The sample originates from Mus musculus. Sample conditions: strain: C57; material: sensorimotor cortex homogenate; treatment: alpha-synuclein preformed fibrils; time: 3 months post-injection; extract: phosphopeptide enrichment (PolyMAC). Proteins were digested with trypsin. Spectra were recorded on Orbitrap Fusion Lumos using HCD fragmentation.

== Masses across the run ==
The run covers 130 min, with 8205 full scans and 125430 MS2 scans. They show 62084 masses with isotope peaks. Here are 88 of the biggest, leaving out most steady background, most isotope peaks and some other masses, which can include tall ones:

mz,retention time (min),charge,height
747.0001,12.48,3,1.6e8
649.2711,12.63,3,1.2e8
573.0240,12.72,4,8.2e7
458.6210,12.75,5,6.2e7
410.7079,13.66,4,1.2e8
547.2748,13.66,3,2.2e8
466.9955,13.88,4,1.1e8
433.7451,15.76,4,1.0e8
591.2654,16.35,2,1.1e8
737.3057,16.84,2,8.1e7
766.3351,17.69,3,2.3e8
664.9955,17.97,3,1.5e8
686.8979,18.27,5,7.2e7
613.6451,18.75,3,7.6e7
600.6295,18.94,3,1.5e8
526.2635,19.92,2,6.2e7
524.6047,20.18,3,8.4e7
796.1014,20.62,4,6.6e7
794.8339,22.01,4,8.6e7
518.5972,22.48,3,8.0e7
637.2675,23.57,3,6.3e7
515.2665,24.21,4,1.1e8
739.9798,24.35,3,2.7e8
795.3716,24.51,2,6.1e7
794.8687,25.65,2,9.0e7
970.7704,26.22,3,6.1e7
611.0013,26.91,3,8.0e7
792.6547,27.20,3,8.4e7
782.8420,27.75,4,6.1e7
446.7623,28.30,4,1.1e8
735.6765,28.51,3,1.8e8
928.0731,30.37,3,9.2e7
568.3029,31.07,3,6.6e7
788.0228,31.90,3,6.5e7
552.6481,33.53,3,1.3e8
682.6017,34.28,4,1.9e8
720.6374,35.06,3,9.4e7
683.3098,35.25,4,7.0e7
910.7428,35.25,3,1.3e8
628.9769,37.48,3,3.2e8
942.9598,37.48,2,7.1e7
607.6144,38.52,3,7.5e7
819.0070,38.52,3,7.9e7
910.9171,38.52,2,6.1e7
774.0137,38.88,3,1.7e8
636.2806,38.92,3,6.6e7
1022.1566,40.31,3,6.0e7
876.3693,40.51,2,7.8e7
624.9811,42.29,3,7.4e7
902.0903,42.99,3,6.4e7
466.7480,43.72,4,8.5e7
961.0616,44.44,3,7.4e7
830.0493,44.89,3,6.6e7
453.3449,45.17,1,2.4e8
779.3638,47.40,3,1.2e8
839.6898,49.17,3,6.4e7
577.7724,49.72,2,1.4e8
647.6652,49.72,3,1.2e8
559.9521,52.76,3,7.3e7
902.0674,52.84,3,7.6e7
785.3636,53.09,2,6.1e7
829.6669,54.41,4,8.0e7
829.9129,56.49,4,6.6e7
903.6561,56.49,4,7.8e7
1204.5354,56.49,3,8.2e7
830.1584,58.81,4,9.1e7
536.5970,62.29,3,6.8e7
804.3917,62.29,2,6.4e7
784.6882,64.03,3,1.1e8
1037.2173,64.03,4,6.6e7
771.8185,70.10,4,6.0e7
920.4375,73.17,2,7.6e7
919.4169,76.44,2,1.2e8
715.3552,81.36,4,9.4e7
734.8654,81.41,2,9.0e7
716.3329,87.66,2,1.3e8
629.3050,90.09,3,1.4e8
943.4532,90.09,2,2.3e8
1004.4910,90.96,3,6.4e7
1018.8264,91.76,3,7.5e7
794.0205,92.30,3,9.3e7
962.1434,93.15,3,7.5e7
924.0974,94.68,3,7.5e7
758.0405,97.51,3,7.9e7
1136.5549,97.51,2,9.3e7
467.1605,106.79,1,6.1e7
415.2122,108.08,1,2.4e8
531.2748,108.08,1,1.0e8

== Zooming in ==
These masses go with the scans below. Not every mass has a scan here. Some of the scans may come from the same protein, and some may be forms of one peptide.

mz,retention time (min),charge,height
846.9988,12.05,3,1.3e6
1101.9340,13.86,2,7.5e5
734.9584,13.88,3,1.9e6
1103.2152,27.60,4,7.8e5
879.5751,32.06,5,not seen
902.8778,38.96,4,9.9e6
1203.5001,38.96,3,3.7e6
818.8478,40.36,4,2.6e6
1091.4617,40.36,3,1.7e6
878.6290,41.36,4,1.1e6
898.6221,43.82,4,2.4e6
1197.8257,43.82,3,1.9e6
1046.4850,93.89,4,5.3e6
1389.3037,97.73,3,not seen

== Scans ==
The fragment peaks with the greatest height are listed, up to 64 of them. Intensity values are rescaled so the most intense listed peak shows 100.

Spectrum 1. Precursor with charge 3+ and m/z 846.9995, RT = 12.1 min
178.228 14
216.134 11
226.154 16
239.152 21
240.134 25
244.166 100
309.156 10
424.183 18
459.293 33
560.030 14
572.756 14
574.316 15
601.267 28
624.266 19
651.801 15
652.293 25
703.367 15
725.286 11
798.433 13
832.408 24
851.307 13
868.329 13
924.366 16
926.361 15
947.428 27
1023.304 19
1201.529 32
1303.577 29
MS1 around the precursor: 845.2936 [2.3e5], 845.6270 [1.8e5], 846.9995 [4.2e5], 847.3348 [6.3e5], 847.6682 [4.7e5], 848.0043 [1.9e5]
Annotation: {"y2+": 244.166, "y4+": 459.293, "y5+": 574.316, "y6+": 703.367, "y7+": 832.408, "y8+": 947.428, "y2-H2O+": 226.154, "y10-H3PO4++": 572.756, "y11-H3PO4+": 1201.529, "y11-H3PO4++": 601.267, "y12-H3PO4++": 651.801, "b2-H2O+": 239.152, "b2-NH3+": 240.134, "int SK": 216.134}
Proposed peptides:
1. QKS(ph)DAEEDGVTGS(ph)QDEEDSKPK: 0.70
2. QKSDAEEDGVT(ph)GS(ph)QDEEDSKPK: 0.10
3. QKS(ph)DAEEDGVT(ph)GSQDEEDSKPK: 0.10
The doubt is over which residue is modified.
Protein: Calnexin (Canx, P35564)

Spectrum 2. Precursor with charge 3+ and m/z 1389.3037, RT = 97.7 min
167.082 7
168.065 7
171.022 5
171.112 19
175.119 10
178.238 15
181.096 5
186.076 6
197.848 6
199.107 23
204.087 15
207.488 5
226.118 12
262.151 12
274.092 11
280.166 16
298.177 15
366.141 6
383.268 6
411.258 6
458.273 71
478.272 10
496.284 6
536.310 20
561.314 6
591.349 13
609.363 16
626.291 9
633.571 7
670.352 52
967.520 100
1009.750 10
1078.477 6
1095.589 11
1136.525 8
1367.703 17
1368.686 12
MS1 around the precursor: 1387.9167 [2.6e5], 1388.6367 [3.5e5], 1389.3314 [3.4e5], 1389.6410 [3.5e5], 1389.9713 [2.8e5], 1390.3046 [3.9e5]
Annotation: {"y1+": 175.119, "y2+": 262.151, "y4+": 458.273, "y6+": 670.352, "y9+": 967.520, "y10+": 1095.589, "y13+": 1367.703, "b5+": 536.310, "int PT-CO": 171.112, "int PT-H2O": 181.096, "int PT": 199.107, "int PQ": 226.118, "int PSL-H2O": 280.166, "int PSL": 298.177, "int PQGSQQ": 626.291}
Proposed peptides:
1. (pyro)-QILPTPS(ph)LIPTIQEEEDSDEDC(cam)PQGSQQPSLPDPVSR: 0.30
2. (pyro)-QILPTPSLIPTIQEEEDS(ph)DEDC(cam)PQGSQQPSLPDPVSR: 0.10
3. (pyro)-QILPTPSLIPT(ph)IQEEEDSDEDC(cam)PQGSQQPSLPDPVSR: 0.10
The doubt is over which residue is modified.
Protein: Protein FAM13C (Fam13c, Q9DBR2), if the peptide is right

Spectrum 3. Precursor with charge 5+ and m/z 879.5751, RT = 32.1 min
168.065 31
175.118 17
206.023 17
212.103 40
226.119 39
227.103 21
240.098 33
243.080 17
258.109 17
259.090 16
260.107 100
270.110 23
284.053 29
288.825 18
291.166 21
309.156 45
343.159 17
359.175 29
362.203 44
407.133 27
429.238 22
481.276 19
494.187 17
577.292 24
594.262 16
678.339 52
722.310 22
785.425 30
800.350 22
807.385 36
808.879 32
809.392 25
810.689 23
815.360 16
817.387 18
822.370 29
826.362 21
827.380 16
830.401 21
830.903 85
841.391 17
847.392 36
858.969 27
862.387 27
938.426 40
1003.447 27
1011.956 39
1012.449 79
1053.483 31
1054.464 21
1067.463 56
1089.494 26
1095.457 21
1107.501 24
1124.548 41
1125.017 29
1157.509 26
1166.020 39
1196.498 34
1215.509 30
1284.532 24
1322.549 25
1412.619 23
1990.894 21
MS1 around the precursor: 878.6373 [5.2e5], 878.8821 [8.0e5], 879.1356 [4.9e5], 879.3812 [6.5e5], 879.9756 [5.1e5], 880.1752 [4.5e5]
Annotation: {"y3+": 291.166, "y4+": 362.203, "y6+": 577.292, "y7+": 678.339, "y8+": 807.385, "y9+": 938.426, "y10+": 1067.463, "y11+": 1196.498, "y19++": 1011.956, "b2+": 260.107, "b3+": 359.175, "y19-NH3++": 1003.447, "y20-H3PO4++": 1053.483, "y22-H3PO4++": 1166.020, "b2-NH3+": 243.080, "int QVD": 343.159, "int PQT(ph)": 407.133, "int PHTEEQ": 722.310, "y19++ iso1": 1012.449}
Proposed peptides:
1. MQVDQEEPHTEEQQQQPQT(ph)PAENKAESEEMETSQAGSK: 0.85
Protein: Heat shock 70 kDa protein 4 (Hspa4, Q61316)

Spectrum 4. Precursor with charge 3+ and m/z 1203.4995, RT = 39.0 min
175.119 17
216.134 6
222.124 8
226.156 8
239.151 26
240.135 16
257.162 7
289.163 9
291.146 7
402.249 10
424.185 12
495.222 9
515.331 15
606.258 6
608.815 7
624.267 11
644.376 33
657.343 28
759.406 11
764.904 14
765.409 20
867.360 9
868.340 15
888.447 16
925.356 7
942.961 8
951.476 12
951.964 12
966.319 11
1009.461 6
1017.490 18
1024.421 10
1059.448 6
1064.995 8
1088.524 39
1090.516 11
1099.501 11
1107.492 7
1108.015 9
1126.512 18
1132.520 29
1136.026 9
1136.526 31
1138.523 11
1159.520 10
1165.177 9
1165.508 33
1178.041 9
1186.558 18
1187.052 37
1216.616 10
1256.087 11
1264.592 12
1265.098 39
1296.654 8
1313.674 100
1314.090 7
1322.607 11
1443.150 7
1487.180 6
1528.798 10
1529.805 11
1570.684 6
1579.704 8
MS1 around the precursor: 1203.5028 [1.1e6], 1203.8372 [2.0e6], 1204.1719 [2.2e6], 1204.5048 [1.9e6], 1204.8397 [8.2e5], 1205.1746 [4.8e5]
Annotation: {"y1+": 175.119, "y2+": 289.163, "y3+": 402.249, "y4+": 515.331, "y5+": 644.376, "y6+": 759.406, "y7+": 888.447, "y8+": 1017.490, "y9+": 1088.524, "y10+": 1216.616, "y10++": 608.815, "y11+": 1313.674, "y11++": 657.343, "y13+": 1528.798, "y13++": 764.904, "b2+": 257.162, "y11-NH3+": 1296.654, "y16-NH3++": 942.961, "y20-H3PO4++": 1136.026, "y21-H3PO4++": 1186.558, "y23-H3PO4++": 1264.592, "b2-H2O+": 239.151, "b2-NH3+": 240.135, "b8-NH3+": 966.319, "int SK": 216.134, "int KP": 226.156, "y13++ iso1": 765.409, "y21-H3PO4++ iso1": 1187.052, "y13+ iso1": 1529.805}
Proposed peptides:
1. QKS(ph)DAEEDGVTGS(ph)QDEEDSKPKAEEDEILNR: 0.90
2. QKS(ph)DAEEDGVT(ph)GSQDEEDSKPKAEEDEILNR: 0.05
The doubt is over which residue is modified.
Protein: Calnexin (Canx, P35564)

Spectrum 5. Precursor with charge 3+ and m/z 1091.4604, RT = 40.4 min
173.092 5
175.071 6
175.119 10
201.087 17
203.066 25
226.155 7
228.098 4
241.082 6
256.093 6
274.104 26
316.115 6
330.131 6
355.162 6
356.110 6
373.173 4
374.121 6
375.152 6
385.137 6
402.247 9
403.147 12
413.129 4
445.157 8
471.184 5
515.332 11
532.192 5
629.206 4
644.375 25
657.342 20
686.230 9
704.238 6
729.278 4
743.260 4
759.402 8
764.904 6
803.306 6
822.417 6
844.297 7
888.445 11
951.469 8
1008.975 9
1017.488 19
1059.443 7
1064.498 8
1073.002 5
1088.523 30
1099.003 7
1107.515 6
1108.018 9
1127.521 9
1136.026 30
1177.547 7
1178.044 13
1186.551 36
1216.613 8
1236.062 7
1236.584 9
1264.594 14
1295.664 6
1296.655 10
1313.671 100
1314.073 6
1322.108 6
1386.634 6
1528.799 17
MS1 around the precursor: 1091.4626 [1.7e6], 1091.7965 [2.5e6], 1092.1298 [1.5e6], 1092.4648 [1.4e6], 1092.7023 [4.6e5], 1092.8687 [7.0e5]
Against scan 4, the neutral mass is about 336.12 Da lighter. Recurring here: that scan's y7+, y8+, y9+, y10+, y11+, y11++, y13+ and y13++.
Annotation: {"y1+": 175.119, "y3+": 402.247, "y4+": 515.332, "y5+": 644.375, "y6+": 759.402, "y7+": 888.445, "y8+": 1017.488, "y9+": 1088.523, "y10+": 1216.613, "y11+": 1313.671, "y11++": 657.342, "y13+": 1528.799, "y13++": 764.904, "y14++": 822.417, "y16++": 951.469, "y17++": 1008.975, "y18++": 1073.002, "b2+": 203.066, "b3+": 274.104, "b4+": 403.147, "b5+": 532.192, "b7+": 704.238, "b8+": 803.306, "y11-H2O+": 1295.664, "y11-NH3+": 1296.655, "y18-NH3++": 1064.498, "y19-H3PO4++": 1107.515, "y20-H3PO4++": 1136.026, "y21-H3PO4++": 1186.551, "y23-H3PO4++": 1264.594, "y24-H3PO4++": 1322.108, "y25-H3PO4++": 1386.634, "b3-H2O+": 256.093, "b4-H2O+": 385.137, "b6-H2O+": 629.206, "b7-H2O+": 686.230, "a2+": 175.071, "a4+": 375.152, "int AE-CO": 173.092, "int AE": 201.087, "int KP": 226.155, "int DAE": 316.115, "int AEE": 330.131, "int EED-H2O": 356.110, "int DGVT": 373.173, "int EED": 374.121, "int DAEE": 445.157, "y19-H3PO4++ iso1": 1108.018}
Proposed peptides:
1. SDAEEDGVTGS(ph)QDEEDSKPKAEEDEILNR: 0.99
Protein: Calnexin (Canx, P35564)

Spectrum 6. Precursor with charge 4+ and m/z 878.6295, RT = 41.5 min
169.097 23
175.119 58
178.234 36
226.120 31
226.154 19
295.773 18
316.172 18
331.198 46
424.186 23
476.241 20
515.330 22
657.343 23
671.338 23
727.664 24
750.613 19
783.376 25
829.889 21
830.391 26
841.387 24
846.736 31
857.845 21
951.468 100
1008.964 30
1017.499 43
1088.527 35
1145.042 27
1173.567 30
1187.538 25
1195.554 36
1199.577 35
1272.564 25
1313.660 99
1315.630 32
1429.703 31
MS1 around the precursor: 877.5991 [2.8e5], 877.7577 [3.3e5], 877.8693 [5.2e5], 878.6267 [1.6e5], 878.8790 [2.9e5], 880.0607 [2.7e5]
Relative to scan 4, this peptide measures about 96.99 Da lighter. The peaks in common include scan 4's y1+, y4+, y8+, y9+, y11+ and y11++.
Annotation: {"y1+": 175.119, "y4+": 515.330, "y8+": 1017.499, "y9+": 1088.527, "y11+": 1313.660, "y11++": 657.343, "y16++": 951.468, "y17++": 1008.964, "y20++": 1145.042, "y21++": 1195.554, "y22+++": 830.391, "y10-NH3+": 1199.577, "b4-H3PO4+": 424.186, "int KP": 226.154}
Proposed peptides:
1. (pyro)-QKS(ph)DAEEDGVTGSQDEEDSKPKAEEDEILNR: 0.85
Protein: Calnexin (Canx, P35564)

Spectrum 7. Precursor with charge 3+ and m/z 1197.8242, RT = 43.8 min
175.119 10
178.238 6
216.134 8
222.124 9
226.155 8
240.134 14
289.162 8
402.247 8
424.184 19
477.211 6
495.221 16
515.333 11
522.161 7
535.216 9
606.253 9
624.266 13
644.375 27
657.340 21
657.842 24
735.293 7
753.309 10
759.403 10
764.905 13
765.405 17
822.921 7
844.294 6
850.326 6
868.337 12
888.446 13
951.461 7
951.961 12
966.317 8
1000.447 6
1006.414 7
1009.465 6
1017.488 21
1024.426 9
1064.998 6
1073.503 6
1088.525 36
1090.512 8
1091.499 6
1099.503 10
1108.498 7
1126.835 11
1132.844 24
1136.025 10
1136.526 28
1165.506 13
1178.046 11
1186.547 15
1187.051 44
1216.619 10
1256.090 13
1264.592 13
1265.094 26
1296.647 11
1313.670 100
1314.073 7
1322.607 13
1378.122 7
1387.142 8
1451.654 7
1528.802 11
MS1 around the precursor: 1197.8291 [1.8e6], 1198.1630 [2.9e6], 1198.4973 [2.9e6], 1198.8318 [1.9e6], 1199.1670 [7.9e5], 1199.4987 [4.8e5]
Against scan 6, the neutral mass is about 79.96 Da heavier. Shared peaks include that scan's y1+, y4+, y8+, y9+, y11+, y11++ and y16++.
Annotation: {"y1+": 175.119, "y2+": 289.162, "y3+": 402.247, "y4+": 515.333, "y5+": 644.375, "y6+": 759.403, "y7+": 888.446, "y8+": 1017.488, "y9+": 1088.525, "y10+": 1216.619, "y11+": 1313.670, "y11++": 657.340, "y13+": 1528.802, "y13++": 764.905, "y16++": 951.461, "b2+": 240.134, "b4+": 522.161, "b8+": 966.317, "y11-NH3+": 1296.647, "y20-H3PO4++": 1136.025, "y21-H3PO4++": 1186.547, "y23-H3PO4++": 1264.592, "b2-H2O+": 222.124, "b4-H3PO4+": 424.184, "b5-H3PO4+": 495.221, "b6-H3PO4+": 624.266, "b7-H3PO4+": 753.309, "b8-H3PO4+": 868.337, "b10-H3PO4+": 1024.426, "int SK": 216.134, "int KP": 226.155, "y11++ iso1": 657.842, "y13++ iso1": 765.405, "y16++ iso1": 951.961, "y23-H3PO4++ iso1": 1265.094}
Proposed peptides:
1. (pyro)-QKS(ph)DAEEDGVTGS(ph)QDEEDSKPKAEEDEILNR: 0.95
Protein: Calnexin (Canx, P35564)

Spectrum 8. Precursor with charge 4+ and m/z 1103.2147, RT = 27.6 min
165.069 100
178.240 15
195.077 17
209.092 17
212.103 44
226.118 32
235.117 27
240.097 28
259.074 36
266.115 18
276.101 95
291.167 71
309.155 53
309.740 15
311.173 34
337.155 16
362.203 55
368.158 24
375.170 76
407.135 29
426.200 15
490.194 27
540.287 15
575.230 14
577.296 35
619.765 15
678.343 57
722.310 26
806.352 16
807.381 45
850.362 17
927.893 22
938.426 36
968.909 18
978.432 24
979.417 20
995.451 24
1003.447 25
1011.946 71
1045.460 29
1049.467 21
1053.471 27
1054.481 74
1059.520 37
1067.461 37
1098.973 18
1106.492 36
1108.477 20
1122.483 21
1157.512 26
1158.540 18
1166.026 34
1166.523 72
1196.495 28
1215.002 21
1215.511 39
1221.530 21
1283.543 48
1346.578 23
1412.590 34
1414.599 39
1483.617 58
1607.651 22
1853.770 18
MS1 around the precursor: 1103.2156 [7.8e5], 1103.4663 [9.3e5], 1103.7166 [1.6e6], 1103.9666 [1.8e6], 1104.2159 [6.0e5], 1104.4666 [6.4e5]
Compared with scan 3, the neutral mass is about 15.99 Da heavier. The peaks in common include that scan's y4+, y6+, y7+, y8+, y9+, y10+, y11+ and y19++. Shifted by that mass: scan 3's b2+ to 276.101, b3+ to 375.170.
Annotation: {"y3+": 291.167, "y4+": 362.203, "y6+": 577.296, "y7+": 678.343, "y8+": 807.381, "y9+": 938.426, "y10+": 1067.461, "y11+": 1196.495, "y12+": 1283.543, "y13+": 1412.590, "y14+": 1483.617, "y15++": 806.352, "y17++": 927.893, "y19++": 1011.946, "y22++": 1215.002, "b2+": 276.101, "b3+": 375.170, "b4+": 490.194, "b15+": 1853.770, "b27++": 1607.651, "y10-H2O+": 1049.467, "y19-NH3++": 1003.447, "y20-H3PO4++": 1053.471, "y22-H3PO4++": 1166.026, "b2-CH4SO+": 212.103, "b2-NH3+": 259.074, "b3-CH4SO+": 311.173, "b4-CH4SO+": 426.200, "p-NH3++++": 1098.973, "int QP": 226.118, "int PH": 235.117, "int HTE": 368.158, "int PHTEEQ": 722.310, "y22-H3PO4++ iso1": 1166.523, "y22++ iso1": 1215.511}
Proposed peptides:
1. M(ox)QVDQEEPHTEEQQQQPQT(ph)PAENKAESEEMETSQAGSK: 0.99
Protein: Heat shock 70 kDa protein 4 (Hspa4, Q61316)

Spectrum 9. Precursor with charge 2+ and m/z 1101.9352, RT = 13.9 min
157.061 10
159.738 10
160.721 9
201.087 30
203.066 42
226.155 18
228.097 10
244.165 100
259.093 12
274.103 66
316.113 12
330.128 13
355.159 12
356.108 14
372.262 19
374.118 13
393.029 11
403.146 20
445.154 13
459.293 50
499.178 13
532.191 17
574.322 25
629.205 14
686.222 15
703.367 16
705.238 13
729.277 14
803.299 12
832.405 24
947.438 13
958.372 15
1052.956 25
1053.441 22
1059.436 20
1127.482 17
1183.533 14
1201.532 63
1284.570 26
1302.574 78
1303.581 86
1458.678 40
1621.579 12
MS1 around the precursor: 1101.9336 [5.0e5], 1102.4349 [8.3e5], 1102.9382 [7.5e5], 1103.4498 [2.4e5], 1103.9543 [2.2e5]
Relative to scan 5, the neutral mass is about 1069.50 Da lighter. Recurring here: scan 5's b2+, b3+, b4+, b5+ and b8+. Shifted by that mass: that scan's y11+ to 244.165 (y2+ here), y13+ to 459.293 (y4+ here).
Annotation: {"y2+": 244.165, "y3+": 372.262, "y4+": 459.293, "y5+": 574.322, "y6+": 703.367, "y7+": 832.405, "y8+": 947.438, "b2+": 203.066, "b3+": 274.103, "b4+": 403.146, "b5+": 532.191, "b8+": 803.299, "y2-H2O+": 226.155, "y11-H3PO4+": 1201.532, "y12-H3PO4+": 1302.574, "y14-H3PO4+": 1458.678, "b6-H2O+": 629.205, "b7-H2O+": 686.222, "p-H3PO4++": 1052.956, "int AE": 201.087, "int EE": 259.093, "int DAE": 316.113, "int AEE": 330.128, "int EED-H2O": 356.108, "int EED": 374.118, "int DAEE": 445.154, "y12-H3PO4+ iso1": 1303.581}
Proposed peptides:
1. SDAEEDGVTGS(ph)QDEEDSKPK: 0.98
Protein: Calnexin (Canx, P35564)

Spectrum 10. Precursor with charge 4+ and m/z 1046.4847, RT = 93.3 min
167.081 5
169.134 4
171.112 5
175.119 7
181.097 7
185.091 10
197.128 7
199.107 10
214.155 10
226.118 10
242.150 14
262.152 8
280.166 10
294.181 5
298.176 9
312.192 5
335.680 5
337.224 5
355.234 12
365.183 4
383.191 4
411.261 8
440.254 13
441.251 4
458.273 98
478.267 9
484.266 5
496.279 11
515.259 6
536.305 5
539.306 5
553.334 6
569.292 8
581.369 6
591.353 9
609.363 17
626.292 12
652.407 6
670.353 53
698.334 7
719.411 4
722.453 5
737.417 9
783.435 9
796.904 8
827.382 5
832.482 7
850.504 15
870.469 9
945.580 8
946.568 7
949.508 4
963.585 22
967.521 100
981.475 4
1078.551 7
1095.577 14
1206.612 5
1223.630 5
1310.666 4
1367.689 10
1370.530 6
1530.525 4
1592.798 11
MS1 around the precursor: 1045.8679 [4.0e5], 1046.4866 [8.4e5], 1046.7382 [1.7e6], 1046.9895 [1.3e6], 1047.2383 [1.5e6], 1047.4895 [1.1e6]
Annotation: {"y1+": 175.119, "y2+": 262.152, "y4+": 458.273, "y6+": 670.353, "y6++": 335.680, "y7+": 783.435, "y8+": 870.469, "y9+": 967.521, "y9++": 484.266, "y10+": 1095.577, "y11+": 1223.630, "y12+": 1310.666, "y13+": 1367.689, "y15+": 1592.798, "y15++": 796.904, "b2+": 242.150, "b3+": 355.234, "b5+": 553.334, "b7+": 737.417, "b8+": 850.504, "b9+": 963.585, "y9-H2O+": 949.508, "y10-NH3+": 1078.551, "y11-NH3+": 1206.612, "b3-H2O+": 337.224, "b5-NH3+": 536.305, "b7-H2O+": 719.411, "b9-H2O+": 945.580, "b9-NH3+": 946.568, "a2+": 214.155, "int PS-H2O": 167.081, "int PV-CO": 169.134, "int PT-CO": 171.112, "int PT-H2O": 181.097, "int PS": 185.091, "int PV": 197.128, "int PT": 199.107, "int PQ": 226.118, "int PSL-H2O": 280.166, "int LPT-H2O": 294.181, "int PSL": 298.176, "int LPT": 312.192, "int PTPS": 383.191, "int PSLI": 411.261, "int PTPSL": 496.279, "int PTIQE": 569.292, "int PTPSLI": 609.363, "int PQGSQQ": 626.292, "int PTIQEE": 698.334}
Proposed peptides:
1. QILPTPSLIPTIQEEEDS(ph)DEDC(cam)PQGSQQPSLPDPVSR: 0.60
2. QILPTPSLIPT(ph)IQEEEDSDEDC(cam)PQGSQQPSLPDPVSR: 0.40
The doubt is over which residue is modified.
Protein: Protein FAM13C (Fam13c, Q9DBR2)

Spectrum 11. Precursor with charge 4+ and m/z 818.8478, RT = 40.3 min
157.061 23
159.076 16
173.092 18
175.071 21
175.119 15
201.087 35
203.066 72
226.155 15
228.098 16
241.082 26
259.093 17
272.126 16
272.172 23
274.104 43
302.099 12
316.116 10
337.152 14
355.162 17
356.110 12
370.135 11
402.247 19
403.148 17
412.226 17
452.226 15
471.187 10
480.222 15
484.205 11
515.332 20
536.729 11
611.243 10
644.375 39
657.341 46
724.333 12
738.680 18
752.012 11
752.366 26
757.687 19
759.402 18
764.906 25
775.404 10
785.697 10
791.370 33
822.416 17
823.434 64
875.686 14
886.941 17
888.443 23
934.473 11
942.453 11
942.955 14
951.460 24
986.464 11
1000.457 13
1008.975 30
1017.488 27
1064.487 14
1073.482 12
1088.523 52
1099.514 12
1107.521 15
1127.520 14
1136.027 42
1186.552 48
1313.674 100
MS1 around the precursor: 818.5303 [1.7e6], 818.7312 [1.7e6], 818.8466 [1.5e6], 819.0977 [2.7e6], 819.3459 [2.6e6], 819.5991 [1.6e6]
The same neutral mass as scan 5, in a different charge state and at about the same time. Recurring here: that scan's y8+, y9+, y11+, y11++, y13++, y14++, y16++ and y17++.
Annotation: {"y1+": 175.119, "y3+": 402.247, "y4+": 515.332, "y5+": 644.375, "y6+": 759.402, "y7+": 888.443, "y8+": 1017.488, "y9+": 1088.523, "y11+": 1313.674, "y11++": 657.341, "y13++": 764.906, "y14++": 822.416, "y15++": 886.941, "y16++": 951.460, "y17++": 1008.975, "b2+": 203.066, "b3+": 274.104, "b4+": 403.148, "y8-NH3+": 1000.457, "y16-H2O++": 942.453, "y16-NH3++": 942.955, "y18-NH3++": 1064.487, "y19-H3PO4++": 1107.521, "y20-H3PO4++": 1136.027, "y21-H3PO4++": 1186.552, "a2+": 175.071, "int TG": 159.076, "int AE-CO": 173.092, "int AE": 201.087, "int KP": 226.155, "int EE-H2O": 241.082, "int EE": 259.093, "int DGV": 272.126, "int EDG": 302.099, "int DAE": 316.116}
Proposed peptides:
1. SDAEEDGVTGS(ph)QDEEDSKPKAEEDEILNR: 0.95
Protein: Calnexin (Canx, P35564)

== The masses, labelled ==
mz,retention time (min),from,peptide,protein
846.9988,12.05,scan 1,QKS(ph)DAEEDGVTGS(ph)QDEEDSKPK (site uncertain),Canx
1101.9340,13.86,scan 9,SDAEEDGVTGS(ph)QDEEDSKPK,Canx
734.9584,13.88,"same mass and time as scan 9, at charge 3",SDAEEDGVTGS(ph)QDEEDSKPK,Canx
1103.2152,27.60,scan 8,M(ox)QVDQEEPHTEEQQQQPQT(ph)PAENKAESEEMETSQAGSK,Hspa4
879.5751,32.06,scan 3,MQVDQEEPHTEEQQQQPQT(ph)PAENKAESEEMETSQAGSK,Hspa4
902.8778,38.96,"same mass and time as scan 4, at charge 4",QKS(ph)DAEEDGVTGS(ph)QDEEDSKPKAEEDEILNR (site uncertain),Canx
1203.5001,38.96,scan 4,QKS(ph)DAEEDGVTGS(ph)QDEEDSKPKAEEDEILNR (site uncertain),Canx
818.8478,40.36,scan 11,SDAEEDGVTGS(ph)QDEEDSKPKAEEDEILNR,Canx
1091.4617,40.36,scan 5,SDAEEDGVTGS(ph)QDEEDSKPKAEEDEILNR,Canx
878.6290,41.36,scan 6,(pyro)-QKS(ph)DAEEDGVTGSQDEEDSKPKAEEDEILNR,Canx
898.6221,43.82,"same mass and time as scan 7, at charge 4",(pyro)-QKS(ph)DAEEDGVTGS(ph)QDEEDSKPKAEEDEILNR,Canx
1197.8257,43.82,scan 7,(pyro)-QKS(ph)DAEEDGVTGS(ph)QDEEDSKPKAEEDEILNR,Canx
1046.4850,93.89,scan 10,QILPTPSLIPTIQEEEDS(ph)DEDC(cam)PQGSQQPSLPDPVSR (site uncertain),Fam13c
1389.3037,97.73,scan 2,(pyro)-QILPTPS(ph)LIPTIQEEEDSDEDC(cam)PQGSQQPSLPDPVSR (only a guess),"Fam13c, if the peptide is right"

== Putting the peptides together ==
- Scans 1, 4, 5, 6, 7, 9 and 11: 4 peptides of Calnexin (Canx, P35564). These scans cover residues 551-581 of its 591 residues.